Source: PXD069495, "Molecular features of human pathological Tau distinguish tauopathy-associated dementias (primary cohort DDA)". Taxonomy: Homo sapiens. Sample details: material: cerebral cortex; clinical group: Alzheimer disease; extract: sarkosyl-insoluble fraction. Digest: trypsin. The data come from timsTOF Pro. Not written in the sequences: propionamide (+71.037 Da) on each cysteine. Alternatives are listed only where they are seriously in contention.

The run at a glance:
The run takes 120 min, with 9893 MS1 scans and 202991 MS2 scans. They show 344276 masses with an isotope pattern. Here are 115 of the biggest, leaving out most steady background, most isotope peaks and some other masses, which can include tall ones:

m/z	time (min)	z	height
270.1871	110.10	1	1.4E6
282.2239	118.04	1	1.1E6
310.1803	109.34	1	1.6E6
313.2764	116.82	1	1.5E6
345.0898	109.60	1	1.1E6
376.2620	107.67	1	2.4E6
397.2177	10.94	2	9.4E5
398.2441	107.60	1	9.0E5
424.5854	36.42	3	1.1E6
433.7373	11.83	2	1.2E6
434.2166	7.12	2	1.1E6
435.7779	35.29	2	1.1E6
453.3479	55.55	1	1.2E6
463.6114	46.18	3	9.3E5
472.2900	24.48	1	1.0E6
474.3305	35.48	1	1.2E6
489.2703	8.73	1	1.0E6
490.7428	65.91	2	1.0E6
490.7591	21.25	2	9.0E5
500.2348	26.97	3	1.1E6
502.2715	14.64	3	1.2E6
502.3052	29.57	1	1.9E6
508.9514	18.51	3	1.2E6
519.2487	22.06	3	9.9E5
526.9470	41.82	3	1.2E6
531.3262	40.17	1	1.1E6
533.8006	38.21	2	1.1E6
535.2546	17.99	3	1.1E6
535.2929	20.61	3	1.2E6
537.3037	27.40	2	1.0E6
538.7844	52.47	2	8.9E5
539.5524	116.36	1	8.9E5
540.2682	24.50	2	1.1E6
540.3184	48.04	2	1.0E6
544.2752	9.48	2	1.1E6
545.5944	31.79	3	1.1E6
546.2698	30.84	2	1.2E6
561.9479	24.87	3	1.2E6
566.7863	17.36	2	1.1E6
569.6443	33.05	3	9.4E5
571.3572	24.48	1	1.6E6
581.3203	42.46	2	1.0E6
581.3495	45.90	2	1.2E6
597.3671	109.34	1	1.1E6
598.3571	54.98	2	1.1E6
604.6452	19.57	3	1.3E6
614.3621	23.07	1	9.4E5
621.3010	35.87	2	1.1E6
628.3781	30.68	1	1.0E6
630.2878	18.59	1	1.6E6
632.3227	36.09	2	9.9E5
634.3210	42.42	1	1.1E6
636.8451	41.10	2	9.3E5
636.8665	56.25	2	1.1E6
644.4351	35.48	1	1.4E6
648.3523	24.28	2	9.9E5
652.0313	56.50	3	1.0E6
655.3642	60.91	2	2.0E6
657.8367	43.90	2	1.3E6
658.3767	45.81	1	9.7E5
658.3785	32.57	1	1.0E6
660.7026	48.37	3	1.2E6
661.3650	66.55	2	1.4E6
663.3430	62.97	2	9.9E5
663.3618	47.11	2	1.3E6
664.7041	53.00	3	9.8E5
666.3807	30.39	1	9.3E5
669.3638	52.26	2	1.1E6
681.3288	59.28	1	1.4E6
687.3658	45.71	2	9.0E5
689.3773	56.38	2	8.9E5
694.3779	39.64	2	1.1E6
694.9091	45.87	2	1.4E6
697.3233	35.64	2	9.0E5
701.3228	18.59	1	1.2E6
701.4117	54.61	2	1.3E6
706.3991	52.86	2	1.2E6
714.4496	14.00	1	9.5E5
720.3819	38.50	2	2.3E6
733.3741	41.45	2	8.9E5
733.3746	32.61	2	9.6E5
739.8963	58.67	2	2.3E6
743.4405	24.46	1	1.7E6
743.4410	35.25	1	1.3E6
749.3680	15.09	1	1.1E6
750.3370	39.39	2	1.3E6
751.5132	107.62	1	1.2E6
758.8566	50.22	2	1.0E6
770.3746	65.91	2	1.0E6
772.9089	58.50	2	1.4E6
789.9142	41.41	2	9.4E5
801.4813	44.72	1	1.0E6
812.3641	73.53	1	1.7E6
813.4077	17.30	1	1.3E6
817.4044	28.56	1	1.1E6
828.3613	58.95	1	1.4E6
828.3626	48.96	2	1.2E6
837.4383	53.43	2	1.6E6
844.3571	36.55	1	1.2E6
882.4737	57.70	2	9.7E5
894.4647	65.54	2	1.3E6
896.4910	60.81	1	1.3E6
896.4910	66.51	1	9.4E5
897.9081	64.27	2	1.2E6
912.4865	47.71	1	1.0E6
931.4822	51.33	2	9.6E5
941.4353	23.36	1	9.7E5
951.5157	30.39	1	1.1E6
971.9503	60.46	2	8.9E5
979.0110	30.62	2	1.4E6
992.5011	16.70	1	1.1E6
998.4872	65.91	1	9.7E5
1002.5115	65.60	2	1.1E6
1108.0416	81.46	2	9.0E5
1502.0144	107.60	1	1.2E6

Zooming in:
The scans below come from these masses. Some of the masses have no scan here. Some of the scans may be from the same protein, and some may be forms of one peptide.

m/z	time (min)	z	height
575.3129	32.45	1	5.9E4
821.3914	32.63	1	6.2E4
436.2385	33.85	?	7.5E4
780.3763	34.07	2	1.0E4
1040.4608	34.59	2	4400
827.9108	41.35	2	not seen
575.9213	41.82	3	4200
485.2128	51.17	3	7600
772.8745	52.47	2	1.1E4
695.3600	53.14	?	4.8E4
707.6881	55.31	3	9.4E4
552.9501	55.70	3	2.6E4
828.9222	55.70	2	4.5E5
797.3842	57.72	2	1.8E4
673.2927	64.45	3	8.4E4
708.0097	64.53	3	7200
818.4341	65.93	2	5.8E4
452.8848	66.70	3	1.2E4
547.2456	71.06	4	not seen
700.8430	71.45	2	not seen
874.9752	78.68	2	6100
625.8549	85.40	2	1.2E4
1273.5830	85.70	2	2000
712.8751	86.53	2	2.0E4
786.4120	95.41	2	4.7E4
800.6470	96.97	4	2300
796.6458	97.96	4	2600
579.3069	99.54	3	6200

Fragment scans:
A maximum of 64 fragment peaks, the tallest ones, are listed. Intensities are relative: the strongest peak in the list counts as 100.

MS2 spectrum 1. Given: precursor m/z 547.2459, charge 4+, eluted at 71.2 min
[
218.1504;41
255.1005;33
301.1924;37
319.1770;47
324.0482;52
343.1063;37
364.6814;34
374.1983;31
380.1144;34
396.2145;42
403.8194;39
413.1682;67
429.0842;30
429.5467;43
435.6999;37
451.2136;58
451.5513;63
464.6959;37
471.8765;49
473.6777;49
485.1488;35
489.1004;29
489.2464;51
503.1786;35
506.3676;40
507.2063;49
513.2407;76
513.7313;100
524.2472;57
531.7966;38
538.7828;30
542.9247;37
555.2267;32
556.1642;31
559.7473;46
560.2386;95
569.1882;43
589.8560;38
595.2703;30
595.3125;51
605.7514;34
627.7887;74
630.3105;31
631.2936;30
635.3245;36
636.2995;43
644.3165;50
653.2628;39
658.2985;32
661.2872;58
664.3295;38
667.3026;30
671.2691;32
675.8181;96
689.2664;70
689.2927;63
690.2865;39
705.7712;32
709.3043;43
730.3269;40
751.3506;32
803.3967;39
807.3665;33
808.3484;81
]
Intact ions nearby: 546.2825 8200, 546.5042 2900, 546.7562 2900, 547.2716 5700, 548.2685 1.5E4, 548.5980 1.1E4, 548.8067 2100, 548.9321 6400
Ranking:
#1 FPAEDEFPDLSAHNNHM(+15.99)AK, speculative, 30%
From: Creatine kinase B-type (CKB, P12277), if the peptide is right
Peak identities:
218.1504  y2
730.3269  y6
513.2407  y9 2+
675.8181  y12 2+
542.9247  y14 3+
560.2386  b5
689.2664  b6
803.3967  y7-CH4SO
667.3026  y12-NH3 2+
671.2691  b6-H2O
661.2872  a6

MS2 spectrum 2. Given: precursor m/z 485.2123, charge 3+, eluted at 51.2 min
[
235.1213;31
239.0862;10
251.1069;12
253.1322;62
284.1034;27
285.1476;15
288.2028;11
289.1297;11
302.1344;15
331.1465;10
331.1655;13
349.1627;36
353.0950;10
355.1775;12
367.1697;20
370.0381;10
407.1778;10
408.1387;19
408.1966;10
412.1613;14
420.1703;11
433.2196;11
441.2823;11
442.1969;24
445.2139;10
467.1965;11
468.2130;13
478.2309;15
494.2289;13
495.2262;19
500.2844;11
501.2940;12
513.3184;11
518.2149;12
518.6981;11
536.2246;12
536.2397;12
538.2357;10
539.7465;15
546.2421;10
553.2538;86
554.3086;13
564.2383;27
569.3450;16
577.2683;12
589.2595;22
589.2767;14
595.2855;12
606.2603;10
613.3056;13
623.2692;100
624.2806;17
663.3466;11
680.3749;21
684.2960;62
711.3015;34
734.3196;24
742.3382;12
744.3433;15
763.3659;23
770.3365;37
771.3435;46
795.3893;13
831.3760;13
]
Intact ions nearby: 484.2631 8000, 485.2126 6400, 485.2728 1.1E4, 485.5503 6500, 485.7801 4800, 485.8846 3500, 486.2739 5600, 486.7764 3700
Ranking:
#1 SKDYEFMWNPH, firm, 99%
From: Creatine kinase B-type (CKB, P12277)
Peak identities:
253.1322  y2
367.1697  y3
553.2538  y4
684.2960  y5
831.3760  y6
331.1655  b3
494.2289  b4
623.2692  b5
770.3365  b6
235.1213  y2-H2O
349.1627  y3-H2O
536.2246  y4-NH3
442.1969  b7-H2O 2+
536.2397  int(KDYE)

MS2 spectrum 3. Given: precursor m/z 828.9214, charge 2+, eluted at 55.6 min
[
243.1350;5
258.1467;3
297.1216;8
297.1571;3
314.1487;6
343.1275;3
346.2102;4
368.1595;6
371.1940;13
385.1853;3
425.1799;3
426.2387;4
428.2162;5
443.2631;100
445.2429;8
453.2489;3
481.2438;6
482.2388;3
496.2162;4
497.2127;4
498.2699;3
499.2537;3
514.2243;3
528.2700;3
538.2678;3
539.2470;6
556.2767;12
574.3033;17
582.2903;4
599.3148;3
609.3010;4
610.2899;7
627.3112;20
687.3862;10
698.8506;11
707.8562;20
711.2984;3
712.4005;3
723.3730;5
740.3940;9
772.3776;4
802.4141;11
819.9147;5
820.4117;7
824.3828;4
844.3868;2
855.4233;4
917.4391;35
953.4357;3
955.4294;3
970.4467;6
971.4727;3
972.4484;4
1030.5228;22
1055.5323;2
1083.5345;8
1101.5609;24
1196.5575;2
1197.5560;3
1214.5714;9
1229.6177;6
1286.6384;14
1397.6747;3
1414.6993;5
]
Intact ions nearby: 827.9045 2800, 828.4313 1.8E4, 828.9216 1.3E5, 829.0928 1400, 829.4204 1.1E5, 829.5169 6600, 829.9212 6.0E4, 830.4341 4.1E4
Ranking:
#1 LEQGQAIDDLMPAQK, firm, 99%
From: Creatine kinase B-type (CKB, P12277)
Peak identities:
346.2102  y3
443.2631  y4
574.3033  y5
687.3862  y6
802.4141  y7
917.4391  y8
1030.5228  y9
1101.5609  y10
1229.6177  y11
1286.6384  y12
1414.6993  y13
707.8562  y13 2+
772.3776  y14 2+
243.1350  b2
371.1940  b3
428.2162  b4
556.2767  b5
627.3112  b6
740.3940  b7
855.4233  b8
970.4467  b9
1083.5345  b10
1214.5714  b11
258.1467  y2-NH3
426.2387  y4-NH3
1397.6747  y13-NH3
698.8506  y13-H2O 2+
538.2678  b5-H2O
539.2470  b5-NH3
609.3010  b6-H2O
610.2899  b6-NH3
723.3730  b7-NH3
953.4357  b9-NH3
1196.5575  b11-H2O
1197.5560  b11-NH3
599.3148  a6
712.4005  a7
1055.5323  a10
819.9147  precursor-H2O 2+
820.4117  precursor-NH3 2+
297.1571  int(PAQ)
314.1487  int(QGQ)
385.1853  int(QGQA)

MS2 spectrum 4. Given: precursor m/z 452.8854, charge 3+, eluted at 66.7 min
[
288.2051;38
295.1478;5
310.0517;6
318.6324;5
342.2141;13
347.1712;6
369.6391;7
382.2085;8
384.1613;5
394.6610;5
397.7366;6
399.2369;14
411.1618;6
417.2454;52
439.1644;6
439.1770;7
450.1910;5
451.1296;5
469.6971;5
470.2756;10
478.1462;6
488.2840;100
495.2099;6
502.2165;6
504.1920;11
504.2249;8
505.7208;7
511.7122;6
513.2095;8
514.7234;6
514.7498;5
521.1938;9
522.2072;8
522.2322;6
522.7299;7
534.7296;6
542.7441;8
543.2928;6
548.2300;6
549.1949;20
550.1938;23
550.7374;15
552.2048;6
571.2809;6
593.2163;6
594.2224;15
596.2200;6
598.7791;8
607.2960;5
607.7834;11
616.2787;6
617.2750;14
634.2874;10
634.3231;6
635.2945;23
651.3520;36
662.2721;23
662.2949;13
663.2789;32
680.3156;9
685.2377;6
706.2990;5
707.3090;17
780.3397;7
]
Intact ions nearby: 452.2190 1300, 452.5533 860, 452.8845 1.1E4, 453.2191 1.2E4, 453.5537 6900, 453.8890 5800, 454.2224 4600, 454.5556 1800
Ranking:
#1 VLTPELYAELR plus an iron(III) ion in place of three protons (+52.911 Da), site not determined, good, 90%
From: Creatine kinase B-type (CKB, P12277)
Peak identities:
288.2051  y2
417.2454  y3
488.2840  y4
651.3520  y5
522.2322  y8 2+
593.2163  b5
706.2990  b6
399.2369  y3-H2O
470.2756  y4-H2O
634.3231  y5-NH3
513.2095  y8-H2O 2+
522.7299  y8 2+ 13C

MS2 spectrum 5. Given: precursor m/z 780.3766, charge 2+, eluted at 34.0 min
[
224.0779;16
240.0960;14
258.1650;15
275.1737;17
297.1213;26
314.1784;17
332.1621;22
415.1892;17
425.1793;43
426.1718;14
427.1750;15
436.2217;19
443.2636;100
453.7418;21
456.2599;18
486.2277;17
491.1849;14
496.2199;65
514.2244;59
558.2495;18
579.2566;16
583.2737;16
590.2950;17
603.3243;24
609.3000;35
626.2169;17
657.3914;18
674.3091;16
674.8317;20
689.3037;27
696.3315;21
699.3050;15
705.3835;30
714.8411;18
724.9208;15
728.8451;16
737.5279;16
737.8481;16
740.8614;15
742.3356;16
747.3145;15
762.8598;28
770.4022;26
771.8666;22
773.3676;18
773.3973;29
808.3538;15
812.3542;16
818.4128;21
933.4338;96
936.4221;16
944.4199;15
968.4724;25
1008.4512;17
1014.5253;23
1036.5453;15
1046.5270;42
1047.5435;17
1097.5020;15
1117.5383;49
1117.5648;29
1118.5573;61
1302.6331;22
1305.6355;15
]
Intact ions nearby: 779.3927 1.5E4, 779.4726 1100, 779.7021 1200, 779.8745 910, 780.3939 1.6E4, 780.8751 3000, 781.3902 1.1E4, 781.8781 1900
Against scan 3, this peptide measures about 97.09 Da lighter. Shared peaks include that scan's y4. Shifted by that mass: scan 3's y6 to 590.2950 (y5 here), y9 to 933.4338 (y8 here).
Ranking:
#1 EQGQAIDDLM(+15.99)PAQK, firm, 99%
From: Creatine kinase B-type (CKB, P12277)
Peak identities:
275.1737  y2
443.2636  y4
590.2950  y5
818.4128  y7
933.4338  y8
1046.5270  y9
1117.5648  y10
1302.6331  y12
514.2244  b5
742.3356  b7
240.0960  b2-H2O
297.1213  b3-H2O
425.1793  b4-H2O
496.2199  b5-H2O
609.3000  b6-H2O
771.8666  precursor-NH3 2+
491.1849  int(DDLM(+15.99))

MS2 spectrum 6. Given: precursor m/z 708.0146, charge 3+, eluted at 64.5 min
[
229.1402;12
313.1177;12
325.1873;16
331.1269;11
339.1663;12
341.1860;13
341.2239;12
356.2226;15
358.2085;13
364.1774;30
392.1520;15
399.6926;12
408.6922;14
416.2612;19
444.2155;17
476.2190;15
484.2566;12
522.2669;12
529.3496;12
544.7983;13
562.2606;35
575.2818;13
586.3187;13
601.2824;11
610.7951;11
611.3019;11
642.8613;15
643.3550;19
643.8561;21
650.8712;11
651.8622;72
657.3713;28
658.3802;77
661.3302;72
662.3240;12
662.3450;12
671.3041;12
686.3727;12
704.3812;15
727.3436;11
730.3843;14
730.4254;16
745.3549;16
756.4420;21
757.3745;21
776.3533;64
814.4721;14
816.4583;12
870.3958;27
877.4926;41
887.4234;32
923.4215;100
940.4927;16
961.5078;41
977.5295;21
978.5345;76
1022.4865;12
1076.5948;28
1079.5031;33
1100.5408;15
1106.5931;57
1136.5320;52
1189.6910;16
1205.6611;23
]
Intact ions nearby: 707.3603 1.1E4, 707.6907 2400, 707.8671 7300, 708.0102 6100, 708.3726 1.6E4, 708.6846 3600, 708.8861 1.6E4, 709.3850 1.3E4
Ranking:
#1 R(+0.98)GTGGVDTAAVGGVFDVSNADR, speculative, 30%
From: Creatine kinase B-type (CKB, P12277), if the peptide is right
Peak identities:
562.2606  y5
661.3302  y6
776.3533  y7
923.4215  y8
1022.4865  y9
1079.5031  y10
1136.5320  y11
745.3549  b8
408.6922  b9 2+
887.4234  b10
444.2155  b10 2+
522.2669  b12 2+
1100.5408  b13
727.3436  b8-H2O
364.1774  b8-H2O 2+
399.6926  b9-H2O 2+
870.3958  b10-NH3

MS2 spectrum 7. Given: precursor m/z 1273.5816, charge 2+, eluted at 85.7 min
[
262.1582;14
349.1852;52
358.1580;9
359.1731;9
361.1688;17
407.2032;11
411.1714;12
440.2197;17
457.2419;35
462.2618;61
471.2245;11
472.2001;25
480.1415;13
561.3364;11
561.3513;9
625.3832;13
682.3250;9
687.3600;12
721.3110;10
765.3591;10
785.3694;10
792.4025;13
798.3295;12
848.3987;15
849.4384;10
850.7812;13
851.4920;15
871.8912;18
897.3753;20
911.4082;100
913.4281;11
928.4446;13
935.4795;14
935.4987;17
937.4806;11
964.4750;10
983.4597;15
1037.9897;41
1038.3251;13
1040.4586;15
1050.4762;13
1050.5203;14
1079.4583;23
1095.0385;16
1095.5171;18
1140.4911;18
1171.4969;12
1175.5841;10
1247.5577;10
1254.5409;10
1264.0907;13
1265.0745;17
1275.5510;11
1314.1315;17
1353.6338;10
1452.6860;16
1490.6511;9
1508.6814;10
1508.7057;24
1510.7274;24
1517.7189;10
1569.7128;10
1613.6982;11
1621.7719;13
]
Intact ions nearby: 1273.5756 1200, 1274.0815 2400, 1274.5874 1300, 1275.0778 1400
Ranking:
#1 (+27.99)-TDLNPDNLQGGDDLDPNYVLSSR, tentative, 40%
From: Creatine kinase B-type (CKB, P12277), if the peptide is right
Peak identities:
349.1852  y3
462.2618  y4
561.3364  y5
935.4987  y8
1050.5203  y9
1037.9897  y19 2+
358.1580  b3
472.2001  b4
798.3295  b7
911.4082  b8
1490.6511  y14-NH3
1079.4583  b10-NH3
1265.0745  precursor-NH3 2+

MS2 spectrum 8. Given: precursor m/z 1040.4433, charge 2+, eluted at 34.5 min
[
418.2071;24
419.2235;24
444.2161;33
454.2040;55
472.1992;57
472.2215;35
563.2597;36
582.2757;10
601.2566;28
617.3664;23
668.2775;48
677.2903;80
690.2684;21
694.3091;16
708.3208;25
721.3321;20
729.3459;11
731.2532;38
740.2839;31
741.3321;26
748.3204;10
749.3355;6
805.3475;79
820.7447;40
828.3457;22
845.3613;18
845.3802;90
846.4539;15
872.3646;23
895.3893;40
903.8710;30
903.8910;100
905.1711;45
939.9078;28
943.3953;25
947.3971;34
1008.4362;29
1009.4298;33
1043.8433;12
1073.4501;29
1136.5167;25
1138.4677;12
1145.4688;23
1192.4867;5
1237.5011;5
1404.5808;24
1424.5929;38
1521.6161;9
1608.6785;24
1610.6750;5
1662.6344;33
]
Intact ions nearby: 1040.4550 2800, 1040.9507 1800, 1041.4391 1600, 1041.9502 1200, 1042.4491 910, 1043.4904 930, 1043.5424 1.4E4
Ranking:
#1 DASPTPSTDAEYPAN(+0.98)GSGADR, good, 90%
From: Cytoplasmic protein NCK2 (NCK2, O43639)
Peak identities:
418.2071  y4
677.2903  y7
748.3204  y8
845.3802  y9
1008.4362  y10
1424.5929  y14
1608.6785  y16
903.8910  y18 2+
947.3971  y19 2+
472.1992  b5
872.3646  b9
943.3953  b10
828.3457  y9-NH3
895.3893  y18-NH3 2+

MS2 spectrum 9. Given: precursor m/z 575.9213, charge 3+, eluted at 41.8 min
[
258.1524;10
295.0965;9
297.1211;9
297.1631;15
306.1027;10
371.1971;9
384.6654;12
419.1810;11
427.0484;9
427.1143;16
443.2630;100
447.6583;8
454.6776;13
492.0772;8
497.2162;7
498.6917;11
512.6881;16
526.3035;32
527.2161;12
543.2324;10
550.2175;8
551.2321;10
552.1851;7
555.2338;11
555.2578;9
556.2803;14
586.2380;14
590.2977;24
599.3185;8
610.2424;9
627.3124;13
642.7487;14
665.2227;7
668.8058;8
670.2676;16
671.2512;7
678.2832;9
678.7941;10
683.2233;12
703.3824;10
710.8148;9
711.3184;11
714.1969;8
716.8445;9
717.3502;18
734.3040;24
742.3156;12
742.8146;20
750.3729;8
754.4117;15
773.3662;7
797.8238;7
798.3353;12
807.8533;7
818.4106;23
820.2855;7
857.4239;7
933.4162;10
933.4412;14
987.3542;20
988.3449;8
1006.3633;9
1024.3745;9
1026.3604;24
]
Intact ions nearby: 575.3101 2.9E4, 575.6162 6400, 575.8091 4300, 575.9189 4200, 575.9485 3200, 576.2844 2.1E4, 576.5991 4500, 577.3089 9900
Against scan 3, this peptide measures about 68.91 Da heavier. The peaks in common include scan 3's b3, b5, b6 and y4. Moved by the same mass, divided by the ion's charge: that scan's y13 2+ to 742.3156.
Ranking:
#1 LEQGQAIDDLM(+15.99)PAQK with an iron(III) ion in place of three protons (+52.911 Da) (unlocalised), good, 90%
From: Creatine kinase B-type (CKB, P12277)
Peak identities:
443.2630  y4
590.2977  y5
703.3824  y6
818.4106  y7
550.2175  y9 2+
678.2832  y12 2+
742.3156  y13 2+
371.1971  b3
556.2803  b5
627.3124  b6
526.3035  y5-CH4SO
754.4117  y7-CH4SO
797.8238  y14-H2O 2+
599.3185  a6
742.8146  y13 2+ 13C

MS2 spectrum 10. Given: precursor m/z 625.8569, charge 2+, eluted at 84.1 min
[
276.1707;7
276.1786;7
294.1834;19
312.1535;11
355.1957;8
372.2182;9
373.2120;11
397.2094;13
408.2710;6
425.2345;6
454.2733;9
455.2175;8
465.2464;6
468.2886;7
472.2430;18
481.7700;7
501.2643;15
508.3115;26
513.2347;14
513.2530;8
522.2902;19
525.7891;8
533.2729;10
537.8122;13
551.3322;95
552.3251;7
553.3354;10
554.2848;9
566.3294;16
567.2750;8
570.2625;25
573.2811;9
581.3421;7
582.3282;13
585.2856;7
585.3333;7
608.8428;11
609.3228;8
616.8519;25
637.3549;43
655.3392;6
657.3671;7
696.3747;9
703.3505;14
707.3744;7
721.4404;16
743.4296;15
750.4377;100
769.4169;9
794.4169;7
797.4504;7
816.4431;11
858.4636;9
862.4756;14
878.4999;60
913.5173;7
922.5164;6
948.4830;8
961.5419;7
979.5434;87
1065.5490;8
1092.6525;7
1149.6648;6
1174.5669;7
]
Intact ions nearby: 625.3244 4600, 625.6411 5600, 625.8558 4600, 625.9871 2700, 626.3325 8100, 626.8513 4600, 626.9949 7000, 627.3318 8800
Ranking:
#1 TGLTQIETLFK, firm, 99%
From: Creatine kinase B-type (CKB, P12277)
Peak identities:
294.1834  y2
508.3115  y4
637.3549  y5
750.4377  y6
878.4999  y7
979.5434  y8
1149.6648  y10
373.2120  b4
501.2643  b5
276.1707  y2-H2O
961.5419  y8-H2O
481.7700  y8-NH3 2+
537.8122  y9-H2O 2+
566.3294  y10-H2O 2+
355.1957  b4-H2O
616.8519  precursor-H2O 2+
472.2430  int(TQIE)

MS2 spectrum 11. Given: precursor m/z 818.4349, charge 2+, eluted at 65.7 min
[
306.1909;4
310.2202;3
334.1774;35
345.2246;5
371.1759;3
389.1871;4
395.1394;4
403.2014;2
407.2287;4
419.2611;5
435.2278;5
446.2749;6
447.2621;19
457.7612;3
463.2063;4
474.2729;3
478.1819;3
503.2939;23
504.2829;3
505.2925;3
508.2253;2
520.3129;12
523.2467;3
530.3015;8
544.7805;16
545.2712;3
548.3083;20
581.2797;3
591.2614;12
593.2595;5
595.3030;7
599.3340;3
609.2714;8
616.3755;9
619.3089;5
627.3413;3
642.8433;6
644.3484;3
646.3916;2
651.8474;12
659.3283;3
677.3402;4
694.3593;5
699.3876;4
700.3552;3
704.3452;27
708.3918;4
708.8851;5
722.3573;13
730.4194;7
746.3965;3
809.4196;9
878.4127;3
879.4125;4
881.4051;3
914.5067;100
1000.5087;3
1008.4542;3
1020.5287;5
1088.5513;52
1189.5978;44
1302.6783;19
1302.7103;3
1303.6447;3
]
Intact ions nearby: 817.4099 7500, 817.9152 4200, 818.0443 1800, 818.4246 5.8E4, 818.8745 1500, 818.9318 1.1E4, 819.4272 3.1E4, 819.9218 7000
Ranking:
#1 GYILTCPSNLGTGLR, firm, 99%
From: Creatine kinase B-type (CKB, P12277) (or a close relative)
Peak identities:
345.2246  y3
446.2749  y4
503.2939  y5
616.3755  y6
730.4194  y7
914.5067  y9
457.7612  y9 2+
1088.5513  y10
544.7805  y10 2+
1189.5978  y11
595.3030  y11 2+
1302.6783  y12
651.8474  y12 2+
708.3918  y13 2+
334.1774  b3
447.2621  b4
548.3083  b5
722.3573  b6
642.8433  y12-H2O 2+
699.3876  y13-H2O 2+
530.3015  b5-H2O
704.3452  b6-H2O
520.3129  a5
694.3593  a6
809.4196  precursor-H2O 2+
371.1759  int(LTC-H2O)
389.1871  int(LTC)

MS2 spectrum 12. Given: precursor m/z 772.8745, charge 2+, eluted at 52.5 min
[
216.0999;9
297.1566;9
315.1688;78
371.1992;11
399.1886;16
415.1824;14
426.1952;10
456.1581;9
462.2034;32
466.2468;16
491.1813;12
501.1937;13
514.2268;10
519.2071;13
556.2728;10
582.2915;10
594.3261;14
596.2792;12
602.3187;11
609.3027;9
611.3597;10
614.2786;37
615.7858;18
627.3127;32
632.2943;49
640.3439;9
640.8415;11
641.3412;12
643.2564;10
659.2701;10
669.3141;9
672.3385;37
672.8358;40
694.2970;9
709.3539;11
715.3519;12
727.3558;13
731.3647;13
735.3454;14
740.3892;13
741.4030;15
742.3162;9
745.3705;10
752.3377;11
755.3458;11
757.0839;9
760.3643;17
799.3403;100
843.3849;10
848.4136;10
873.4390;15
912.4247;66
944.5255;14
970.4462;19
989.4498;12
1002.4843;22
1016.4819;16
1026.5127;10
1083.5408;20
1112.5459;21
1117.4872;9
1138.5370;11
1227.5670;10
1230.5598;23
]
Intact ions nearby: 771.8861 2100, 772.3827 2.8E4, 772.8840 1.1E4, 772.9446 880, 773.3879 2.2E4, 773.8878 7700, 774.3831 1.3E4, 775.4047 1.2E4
Relative to scan 3, this peptide measures about 112.09 Da lighter. Shared peaks include scan 3's b3, b5, b6, b7, b9 and b10. Moved by the same mass: scan 3's y5 to 462.2034 (y4 here), y10 to 989.4498 (y9 here).
Ranking:
#1 LEQGQAIDDLM(+15.99)PAQ, firm, 99%
From: Creatine kinase B-type (CKB, P12277)
Peak identities:
315.1688  y3
462.2034  y4
989.4498  y9
371.1992  b3
556.2728  b5
627.3127  b6
740.3892  b7
970.4462  b9
1083.5408  b10
1230.5598  b11
297.1566  y3-H2O
609.3027  b6-H2O
415.1824  int(AIDD)
491.1813  int(DDLM(+15.99))

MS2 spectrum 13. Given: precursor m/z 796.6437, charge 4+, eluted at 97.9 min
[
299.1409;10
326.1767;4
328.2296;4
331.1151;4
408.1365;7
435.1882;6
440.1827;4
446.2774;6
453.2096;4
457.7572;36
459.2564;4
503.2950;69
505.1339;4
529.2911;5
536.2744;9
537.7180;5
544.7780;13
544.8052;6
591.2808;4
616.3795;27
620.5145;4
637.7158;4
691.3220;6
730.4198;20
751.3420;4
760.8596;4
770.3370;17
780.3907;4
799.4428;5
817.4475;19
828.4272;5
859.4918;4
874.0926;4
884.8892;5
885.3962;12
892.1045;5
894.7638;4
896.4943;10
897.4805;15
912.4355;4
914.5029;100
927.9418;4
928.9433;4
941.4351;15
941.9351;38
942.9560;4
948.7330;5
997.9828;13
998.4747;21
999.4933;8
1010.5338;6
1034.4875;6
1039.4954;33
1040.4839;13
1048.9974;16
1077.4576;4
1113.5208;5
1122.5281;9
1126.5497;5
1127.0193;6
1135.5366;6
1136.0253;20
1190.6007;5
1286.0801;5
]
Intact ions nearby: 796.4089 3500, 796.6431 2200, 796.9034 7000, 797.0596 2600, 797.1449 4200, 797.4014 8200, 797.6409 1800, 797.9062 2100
Compared with scan 11, the neutral mass is about 1547.69 Da heavier. Shared peaks include that scan's y4, y5, y6, y7, y9, y9 2+ and y10 2+.
Ranking:
#1 SKDYEFMWNPHLGYILTCPSNLGTGLR, good, 90%
From: Creatine kinase B-type (CKB, P12277)
Peak identities:
446.2774  y4
503.2950  y5
616.3795  y6
730.4198  y7
817.4475  y8
914.5029  y9
457.7572  y9 2+
544.7780  y10 2+
770.3370  b6
884.8892  b14 2+
941.4351  b15 2+
997.9828  b16 2+
1135.5366  b18 2+
799.4428  y8-H2O
896.4943  y9-H2O
897.4805  y9-NH3
536.2744  y10-NH3 2+
1039.4954  b17-H2O 2+
1127.0193  b18-NH3 2+
440.1827  int(YEF)

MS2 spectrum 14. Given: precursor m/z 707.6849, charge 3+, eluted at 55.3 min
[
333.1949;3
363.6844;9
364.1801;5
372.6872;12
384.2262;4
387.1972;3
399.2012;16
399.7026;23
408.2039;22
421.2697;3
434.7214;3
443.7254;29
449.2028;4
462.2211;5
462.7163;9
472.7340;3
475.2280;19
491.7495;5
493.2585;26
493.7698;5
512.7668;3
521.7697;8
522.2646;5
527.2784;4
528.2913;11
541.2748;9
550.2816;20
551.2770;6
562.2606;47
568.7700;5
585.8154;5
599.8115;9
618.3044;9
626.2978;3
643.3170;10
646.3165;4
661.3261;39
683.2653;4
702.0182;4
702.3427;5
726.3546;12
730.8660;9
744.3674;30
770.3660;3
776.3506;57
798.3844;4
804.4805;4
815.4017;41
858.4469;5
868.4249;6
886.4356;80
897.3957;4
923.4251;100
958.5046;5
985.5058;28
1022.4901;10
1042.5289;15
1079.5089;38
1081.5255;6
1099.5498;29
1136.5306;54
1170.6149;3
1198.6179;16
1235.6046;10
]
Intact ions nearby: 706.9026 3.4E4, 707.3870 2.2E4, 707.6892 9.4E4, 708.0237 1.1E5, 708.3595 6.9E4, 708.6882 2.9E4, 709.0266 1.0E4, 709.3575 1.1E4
Ranking:
#1 RGTGGVDTAAVGGVFDVSNADR, firm, 99%
From: Creatine kinase B-type (CKB, P12277)
Peak identities:
475.2280  y4
562.2606  y5
661.3261  y6
776.3506  y7
923.4251  y8
462.2211  y8 2+
1022.4901  y9
1079.5089  y10
1136.5306  y11
568.7700  y11 2+
1235.6046  y12
618.3044  y12 2+
528.2913  b6
643.3170  b7
744.3674  b8
372.6872  b8 2+
815.4017  b9
408.2039  b9 2+
886.4356  b10
443.7254  b10 2+
985.5058  b11
493.2585  b11 2+
1042.5289  b12
521.7697  b12 2+
1099.5498  b13
550.2816  b13 2+
1198.6179  b14
599.8115  b14 2+
730.8660  b16 2+
626.2978  b7-NH3
726.3546  b8-H2O
363.6844  b8-H2O 2+
798.3844  b9-NH3
399.2012  b9-H2O 2+
868.4249  b10-H2O
434.7214  b10-H2O 2+
512.7668  b12-H2O 2+
1081.5255  b13-H2O
541.2748  b13-H2O 2+
858.4469  a10
702.0182  precursor-NH3 3+
449.2028  int(FDVS)

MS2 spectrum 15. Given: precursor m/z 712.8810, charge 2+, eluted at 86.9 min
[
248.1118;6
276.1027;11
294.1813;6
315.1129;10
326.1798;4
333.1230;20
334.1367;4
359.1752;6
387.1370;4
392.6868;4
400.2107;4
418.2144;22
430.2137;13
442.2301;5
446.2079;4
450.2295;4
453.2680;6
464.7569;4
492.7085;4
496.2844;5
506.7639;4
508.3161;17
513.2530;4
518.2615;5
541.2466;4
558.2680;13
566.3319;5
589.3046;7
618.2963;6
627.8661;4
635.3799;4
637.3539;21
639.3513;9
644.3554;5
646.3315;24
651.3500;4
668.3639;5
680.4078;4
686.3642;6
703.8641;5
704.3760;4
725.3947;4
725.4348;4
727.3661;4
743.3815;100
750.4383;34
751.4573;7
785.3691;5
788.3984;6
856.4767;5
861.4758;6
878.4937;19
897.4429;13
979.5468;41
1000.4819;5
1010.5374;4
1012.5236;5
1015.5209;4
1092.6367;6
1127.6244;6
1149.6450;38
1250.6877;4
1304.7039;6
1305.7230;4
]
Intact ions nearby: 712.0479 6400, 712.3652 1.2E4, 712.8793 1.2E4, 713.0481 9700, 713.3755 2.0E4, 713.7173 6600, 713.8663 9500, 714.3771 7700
Compared with scan 10, this peptide measures about 174.05 Da heavier. Shared peaks include scan 10's y2, y4, y5, y6, y7, y8 and y10.
Ranking:
#1 CTGLTQIETLFK, firm, 99%
From: Creatine kinase B-type (CKB, P12277)
Peak identities:
294.1813  y2
508.3161  y4
637.3539  y5
750.4383  y6
878.4937  y7
979.5468  y8
1092.6367  y9
1149.6450  y10
1250.6877  y11
276.1027  b2
333.1230  b3
446.2079  b4
788.3984  b7
861.4758  y7-NH3
566.3319  y10-H2O 2+
315.1129  b3-H2O
1000.4819  b9-H2O
418.2144  a4
703.8641  precursor-H2O 2+
704.3760  precursor-NH3 2+

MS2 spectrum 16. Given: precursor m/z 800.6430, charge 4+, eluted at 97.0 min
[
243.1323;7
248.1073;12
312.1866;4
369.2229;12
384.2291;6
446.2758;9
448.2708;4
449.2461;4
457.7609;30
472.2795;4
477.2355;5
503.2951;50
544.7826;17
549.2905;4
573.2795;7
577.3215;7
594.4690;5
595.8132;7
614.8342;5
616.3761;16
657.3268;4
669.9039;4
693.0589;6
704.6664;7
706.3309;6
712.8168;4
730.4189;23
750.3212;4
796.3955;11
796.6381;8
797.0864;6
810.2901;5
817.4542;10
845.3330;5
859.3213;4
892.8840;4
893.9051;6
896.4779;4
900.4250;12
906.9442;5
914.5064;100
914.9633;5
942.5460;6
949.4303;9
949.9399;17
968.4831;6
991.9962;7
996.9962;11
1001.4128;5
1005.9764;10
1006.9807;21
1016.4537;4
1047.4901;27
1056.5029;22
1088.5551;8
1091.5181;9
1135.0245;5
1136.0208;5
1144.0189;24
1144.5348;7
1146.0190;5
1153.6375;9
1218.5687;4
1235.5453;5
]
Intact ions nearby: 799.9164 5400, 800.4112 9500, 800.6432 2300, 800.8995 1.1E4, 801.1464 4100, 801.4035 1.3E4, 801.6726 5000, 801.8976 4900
Against scan 13, this peptide measures about 16.00 Da heavier. Shared peaks include scan 13's y4, y5, y6, y7, y8, y9, y9 2+ and y10 2+. Shifted by that mass, divided by the ion's charge: scan 13's b14 2+ to 892.8840, b15 2+ to 949.4303, b16 2+ to 1005.9764.
Ranking:
#1 SKDYEFM(+15.99)WNPHLGYILTCPSNLGTGLR, good, 90%
From: Creatine kinase B-type (CKB, P12277)
Peak identities:
446.2758  y4
503.2951  y5
616.3761  y6
730.4189  y7
817.4542  y8
914.5064  y9
457.7609  y9 2+
1088.5551  y10
544.7826  y10 2+
892.8840  b14 2+
949.4303  b15 2+
1005.9764  b16 2+
1056.5029  b17 2+
704.6664  b17 3+
1235.5453  b20 2+
896.4779  y9-H2O
449.2461  y9-NH3 2+
1047.4901  b17-H2O 2+
1135.0245  b18-NH3 2+
796.3955  precursor-NH3 4+
949.9399  b15 2+ 13C

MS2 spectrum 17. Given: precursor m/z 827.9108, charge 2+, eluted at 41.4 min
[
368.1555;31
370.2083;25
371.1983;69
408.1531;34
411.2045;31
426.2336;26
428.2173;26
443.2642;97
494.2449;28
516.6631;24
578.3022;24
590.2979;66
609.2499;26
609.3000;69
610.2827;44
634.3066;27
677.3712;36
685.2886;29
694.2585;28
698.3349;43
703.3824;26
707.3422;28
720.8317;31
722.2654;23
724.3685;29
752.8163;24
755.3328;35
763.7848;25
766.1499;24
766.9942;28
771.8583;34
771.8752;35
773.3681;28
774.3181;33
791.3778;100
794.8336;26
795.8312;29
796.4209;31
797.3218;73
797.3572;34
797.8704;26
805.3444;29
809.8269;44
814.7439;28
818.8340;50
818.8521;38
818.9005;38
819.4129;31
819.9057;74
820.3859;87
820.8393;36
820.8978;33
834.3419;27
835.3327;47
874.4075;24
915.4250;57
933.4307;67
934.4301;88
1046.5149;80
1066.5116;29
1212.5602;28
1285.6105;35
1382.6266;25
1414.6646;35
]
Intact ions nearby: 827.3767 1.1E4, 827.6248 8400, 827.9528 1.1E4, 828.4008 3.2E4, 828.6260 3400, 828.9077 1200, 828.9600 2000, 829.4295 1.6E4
Ranking: no peptide assigned

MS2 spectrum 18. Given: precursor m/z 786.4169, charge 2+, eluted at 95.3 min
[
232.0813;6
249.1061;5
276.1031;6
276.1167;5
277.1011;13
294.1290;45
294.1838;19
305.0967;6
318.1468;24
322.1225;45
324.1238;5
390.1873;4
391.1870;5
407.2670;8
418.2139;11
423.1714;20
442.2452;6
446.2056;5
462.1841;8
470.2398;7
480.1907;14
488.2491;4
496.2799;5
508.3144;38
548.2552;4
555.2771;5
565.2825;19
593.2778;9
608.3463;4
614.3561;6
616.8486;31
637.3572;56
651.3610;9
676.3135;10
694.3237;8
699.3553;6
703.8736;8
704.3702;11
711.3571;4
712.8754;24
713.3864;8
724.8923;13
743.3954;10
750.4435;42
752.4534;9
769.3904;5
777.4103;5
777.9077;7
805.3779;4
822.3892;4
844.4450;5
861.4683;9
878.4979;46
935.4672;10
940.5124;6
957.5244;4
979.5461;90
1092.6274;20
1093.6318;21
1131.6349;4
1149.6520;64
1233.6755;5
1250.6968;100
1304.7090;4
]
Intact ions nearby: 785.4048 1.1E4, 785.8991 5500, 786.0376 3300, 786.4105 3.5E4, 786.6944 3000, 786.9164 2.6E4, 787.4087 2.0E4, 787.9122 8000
Compared with scan 15, this peptide measures about 147.07 Da heavier. The peaks in common include scan 15's y4, y5, y6, y7, y8, y9, y10 and y11. Moved by the same mass: scan 15's b2 to 423.1714 (b3 here), b3 to 480.1907 (b4 here), b4 to 593.2778 (b5 here), b7 to 935.4672 (b8 here).
Ranking:
#1 FCTGLTQIETLFK, firm, 99%
From: Creatine kinase B-type (CKB, P12277)
Peak identities:
294.1838  y2
407.2670  y3
508.3144  y4
637.3572  y5
750.4435  y6
878.4979  y7
979.5461  y8
1092.6274  y9
1149.6520  y10
1250.6968  y11
712.8754  y12 2+
322.1225  b2
423.1714  b3
480.1907  b4
593.2778  b5
694.3237  b6
822.3892  b7
935.4672  b8
861.4683  y7-NH3
1131.6349  y10-H2O
1233.6755  y11-NH3
616.8486  y11-H2O 2+
703.8736  y12-H2O 2+
704.3702  y12-NH3 2+
462.1841  b4-H2O
676.3135  b6-H2O
294.1290  a2
565.2825  a5
777.4103  precursor-H2O 2+
777.9077  precursor-NH3 2+
276.1031  int(CT)
446.2056  int(CTGL)
1093.6318  y9 13C

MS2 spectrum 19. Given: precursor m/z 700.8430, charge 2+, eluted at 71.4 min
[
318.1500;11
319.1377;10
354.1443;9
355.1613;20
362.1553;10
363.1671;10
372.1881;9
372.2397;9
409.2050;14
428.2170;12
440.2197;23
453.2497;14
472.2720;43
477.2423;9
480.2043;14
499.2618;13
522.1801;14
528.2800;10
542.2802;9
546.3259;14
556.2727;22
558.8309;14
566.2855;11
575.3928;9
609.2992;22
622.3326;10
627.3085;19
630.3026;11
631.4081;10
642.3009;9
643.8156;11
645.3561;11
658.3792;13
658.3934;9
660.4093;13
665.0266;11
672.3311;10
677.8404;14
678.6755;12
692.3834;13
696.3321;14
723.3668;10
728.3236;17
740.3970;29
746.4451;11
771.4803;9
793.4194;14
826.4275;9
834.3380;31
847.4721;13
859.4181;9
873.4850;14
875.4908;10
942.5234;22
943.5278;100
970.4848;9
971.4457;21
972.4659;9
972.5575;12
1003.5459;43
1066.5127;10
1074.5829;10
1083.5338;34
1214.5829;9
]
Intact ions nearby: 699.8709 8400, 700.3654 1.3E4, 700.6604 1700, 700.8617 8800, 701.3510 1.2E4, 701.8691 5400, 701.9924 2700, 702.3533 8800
Against scan 3, this peptide measures about 256.16 Da lighter. The peaks in common include scan 3's b4, b5, b6, b7, b10 and b11. Moved by the same mass: scan 3's y5 to 318.1500 (y3 here).
Ranking:
#1 LEQGQAIDDLMPA, firm, 99%
From: Creatine kinase B-type (CKB, P12277)
Peak identities:
318.1500  y3
428.2170  b4
556.2727  b5
627.3085  b6
740.3970  b7
1083.5338  b10
1214.5829  b11
609.2992  b6-H2O
723.3668  b7-NH3
1066.5127  b10-NH3
528.2800  a5

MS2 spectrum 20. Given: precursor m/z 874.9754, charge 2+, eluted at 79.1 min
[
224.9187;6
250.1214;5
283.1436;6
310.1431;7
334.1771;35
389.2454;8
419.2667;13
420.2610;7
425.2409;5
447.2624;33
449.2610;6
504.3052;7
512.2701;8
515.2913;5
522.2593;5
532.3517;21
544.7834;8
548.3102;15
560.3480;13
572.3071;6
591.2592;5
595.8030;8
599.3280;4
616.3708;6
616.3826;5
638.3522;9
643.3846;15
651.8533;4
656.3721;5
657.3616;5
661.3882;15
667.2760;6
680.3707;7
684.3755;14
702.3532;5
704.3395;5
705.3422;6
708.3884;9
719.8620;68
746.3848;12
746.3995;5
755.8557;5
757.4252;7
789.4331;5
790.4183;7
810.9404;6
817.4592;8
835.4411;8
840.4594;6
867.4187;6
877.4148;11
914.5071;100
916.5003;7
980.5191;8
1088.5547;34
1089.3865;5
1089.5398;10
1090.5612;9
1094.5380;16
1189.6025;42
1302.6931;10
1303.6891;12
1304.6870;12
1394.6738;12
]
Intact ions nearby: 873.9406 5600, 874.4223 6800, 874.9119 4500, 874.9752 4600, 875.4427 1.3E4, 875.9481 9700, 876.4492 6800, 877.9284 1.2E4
Relative to scan 11, this peptide measures about 113.08 Da heavier. The peaks in common include scan 11's y6, y9, y10, y10 2+, y11, y12, y12 2+ and y13 2+. Moved by the same mass: that scan's b3 to 447.2624 (b4 here), b4 to 560.3480 (b5 here), b5 to 661.3882 (b6 here), b6 to 835.4411 (b7 here).
Ranking:
#1 LGYILTCPSNLGTGLR, firm, 99%
From: Creatine kinase B-type (CKB, P12277) (or a close relative)
Peak identities:
616.3826  y6
817.4592  y8
914.5071  y9
1088.5547  y10
544.7834  y10 2+
1189.6025  y11
1302.6931  y12
651.8533  y12 2+
708.3884  y13 2+
334.1771  b3
447.2624  b4
560.3480  b5
661.3882  b6
835.4411  b7
1303.6891  b12
643.3846  b6-H2O
419.2667  a4
532.3517  a5
1304.6870  b12 13C

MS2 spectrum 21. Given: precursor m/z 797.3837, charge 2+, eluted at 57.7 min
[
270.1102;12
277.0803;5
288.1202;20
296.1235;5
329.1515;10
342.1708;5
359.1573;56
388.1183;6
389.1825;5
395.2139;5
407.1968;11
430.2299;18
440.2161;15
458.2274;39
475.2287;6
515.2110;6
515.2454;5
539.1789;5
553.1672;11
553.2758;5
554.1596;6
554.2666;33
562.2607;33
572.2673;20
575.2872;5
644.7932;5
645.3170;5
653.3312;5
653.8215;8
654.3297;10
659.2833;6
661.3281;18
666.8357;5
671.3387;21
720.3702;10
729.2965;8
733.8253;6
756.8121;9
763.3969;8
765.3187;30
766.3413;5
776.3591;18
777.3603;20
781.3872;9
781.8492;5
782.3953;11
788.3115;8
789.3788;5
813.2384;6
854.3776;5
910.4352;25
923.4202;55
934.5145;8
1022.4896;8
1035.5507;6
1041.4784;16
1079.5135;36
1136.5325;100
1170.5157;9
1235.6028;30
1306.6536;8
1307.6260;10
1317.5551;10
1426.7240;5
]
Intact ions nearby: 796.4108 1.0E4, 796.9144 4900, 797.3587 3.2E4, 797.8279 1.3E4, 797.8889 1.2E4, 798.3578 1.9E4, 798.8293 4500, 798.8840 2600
Against scan 14, this peptide measures about 527.28 Da lighter. The peaks in common include scan 14's y5, y6, y7, y8, y9, y10, y11 and y12. Shifted by that mass: scan 14's b9 to 288.1202 (b3 here), b10 to 359.1573 (b4 here), b11 to 458.2274 (b5 here), b12 to 515.2454 (b6 here), b13 to 572.2673 (b7 here).
Ranking:
#1 DTAAVGGVFDVSNADR, firm, 99%
From: Creatine kinase B-type (CKB, P12277)
Peak identities:
475.2287  y4
562.2607  y5
661.3281  y6
776.3591  y7
923.4202  y8
1022.4896  y9
1079.5135  y10
1136.5325  y11
1235.6028  y12
1306.6536  y13
653.8215  y13 2+
288.1202  b3
359.1573  b4
458.2274  b5
515.2454  b6
572.2673  b7
671.3387  b8
645.3170  y13-NH3 2+
270.1102  b3-H2O
440.2161  b5-H2O
554.2666  b7-H2O
653.3312  b8-H2O
430.2299  a5

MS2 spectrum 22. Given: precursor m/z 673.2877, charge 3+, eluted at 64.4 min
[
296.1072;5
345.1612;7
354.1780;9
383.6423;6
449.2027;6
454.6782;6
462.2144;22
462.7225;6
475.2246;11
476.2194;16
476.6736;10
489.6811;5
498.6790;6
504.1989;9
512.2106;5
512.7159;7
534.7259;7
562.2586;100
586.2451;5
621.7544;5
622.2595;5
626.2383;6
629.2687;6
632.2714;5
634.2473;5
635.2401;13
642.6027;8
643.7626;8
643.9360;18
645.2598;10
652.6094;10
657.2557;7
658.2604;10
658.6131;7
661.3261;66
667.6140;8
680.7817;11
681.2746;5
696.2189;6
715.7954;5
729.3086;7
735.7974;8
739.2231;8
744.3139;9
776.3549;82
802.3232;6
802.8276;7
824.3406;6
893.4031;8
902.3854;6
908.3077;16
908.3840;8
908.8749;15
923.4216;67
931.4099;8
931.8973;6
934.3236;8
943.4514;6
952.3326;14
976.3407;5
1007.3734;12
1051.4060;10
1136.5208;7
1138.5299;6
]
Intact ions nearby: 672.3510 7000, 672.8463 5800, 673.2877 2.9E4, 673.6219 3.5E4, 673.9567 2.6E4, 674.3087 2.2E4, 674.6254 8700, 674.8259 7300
Ranking: unidentified

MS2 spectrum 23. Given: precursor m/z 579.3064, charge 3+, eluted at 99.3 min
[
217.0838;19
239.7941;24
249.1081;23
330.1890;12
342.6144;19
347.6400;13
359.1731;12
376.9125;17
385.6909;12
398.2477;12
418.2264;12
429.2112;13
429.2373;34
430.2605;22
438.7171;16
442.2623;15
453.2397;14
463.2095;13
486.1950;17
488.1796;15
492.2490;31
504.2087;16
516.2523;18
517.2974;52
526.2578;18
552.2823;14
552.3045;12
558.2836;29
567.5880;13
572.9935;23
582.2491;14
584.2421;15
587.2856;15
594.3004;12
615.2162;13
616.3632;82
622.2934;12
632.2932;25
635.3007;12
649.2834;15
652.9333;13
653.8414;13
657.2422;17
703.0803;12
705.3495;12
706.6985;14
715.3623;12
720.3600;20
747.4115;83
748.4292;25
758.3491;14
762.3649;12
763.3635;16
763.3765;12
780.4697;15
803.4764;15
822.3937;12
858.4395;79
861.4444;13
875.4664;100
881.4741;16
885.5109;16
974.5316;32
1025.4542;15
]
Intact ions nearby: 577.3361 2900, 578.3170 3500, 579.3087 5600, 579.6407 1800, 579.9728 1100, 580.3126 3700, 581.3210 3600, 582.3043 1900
Ranking:
#1 GFSEVELVQMVVDGVK, good, 90%
From: Creatine kinase B-type (CKB, P12277)
Peak identities:
418.2264  y4
517.2974  y5
616.3632  y6
747.4115  y7
875.4664  y8
974.5316  y9
649.2834  b6
762.3649  b7
861.4444  b8
858.4395  y8-NH3
429.2373  y8-H2O 2+
359.1731  int(VQM)

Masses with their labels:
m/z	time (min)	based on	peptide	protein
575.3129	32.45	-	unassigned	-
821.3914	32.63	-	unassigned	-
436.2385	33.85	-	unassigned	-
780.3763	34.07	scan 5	EQGQAIDDLM(+15.99)PAQK	CKB
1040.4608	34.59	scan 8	DASPTPSTDAEYPAN(+0.98)GSGADR	NCK2
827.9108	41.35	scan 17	unassigned	-
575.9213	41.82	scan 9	LEQGQAIDDLM(+15.99)PAQK with an iron(III) ion in place of three protons (+52.911 Da) (unlocalised)	CKB
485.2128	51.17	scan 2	SKDYEFMWNPH	CKB
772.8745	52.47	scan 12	LEQGQAIDDLM(+15.99)PAQ	CKB
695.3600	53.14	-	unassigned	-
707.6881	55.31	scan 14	RGTGGVDTAAVGGVFDVSNADR	CKB
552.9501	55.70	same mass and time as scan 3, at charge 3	LEQGQAIDDLMPAQK	CKB
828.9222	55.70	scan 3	LEQGQAIDDLMPAQK	CKB
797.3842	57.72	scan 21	DTAAVGGVFDVSNADR	CKB
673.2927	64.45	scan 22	unassigned	-
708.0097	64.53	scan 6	R(+0.98)GTGGVDTAAVGGVFDVSNADR (only a guess)	CKB, if the peptide is right
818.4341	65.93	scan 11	GYILTCPSNLGTGLR	CKB (or a close relative)
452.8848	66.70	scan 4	VLTPELYAELR and an iron(III) ion in place of three protons (+52.911 Da), position not fixed by the fragments	CKB
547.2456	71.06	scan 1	FPAEDEFPDLSAHNNHM(+15.99)AK (only a guess)	CKB, if the peptide is right
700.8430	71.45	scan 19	LEQGQAIDDLMPA	CKB
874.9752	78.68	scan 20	LGYILTCPSNLGTGLR	CKB (or a close relative)
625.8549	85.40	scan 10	TGLTQIETLFK	CKB
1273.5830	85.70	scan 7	(+27.99)-TDLNPDNLQGGDDLDPNYVLSSR (only a guess)	CKB, if the peptide is right
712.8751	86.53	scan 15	CTGLTQIETLFK	CKB
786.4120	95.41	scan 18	FCTGLTQIETLFK	CKB
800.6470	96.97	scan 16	SKDYEFM(+15.99)WNPHLGYILTCPSNLGTGLR	CKB
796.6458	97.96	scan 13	SKDYEFMWNPHLGYILTCPSNLGTGLR	CKB
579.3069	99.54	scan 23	GFSEVELVQMVVDGVK	CKB

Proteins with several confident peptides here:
- Scans 2, 3, 4, 5, 9, 10, 11, 12, 13, 14, 15, 16, 18, 19, 20, 21 and 23: 15 peptides of Creatine kinase B-type (CKB, P12277). These scans cover residues 33-43, 253-292, 320-341, 343-358 and 367-381 of its 381 residues. 2 of the peptides could also come from a close relative. Scans 1, 6 and 7 may belong here too.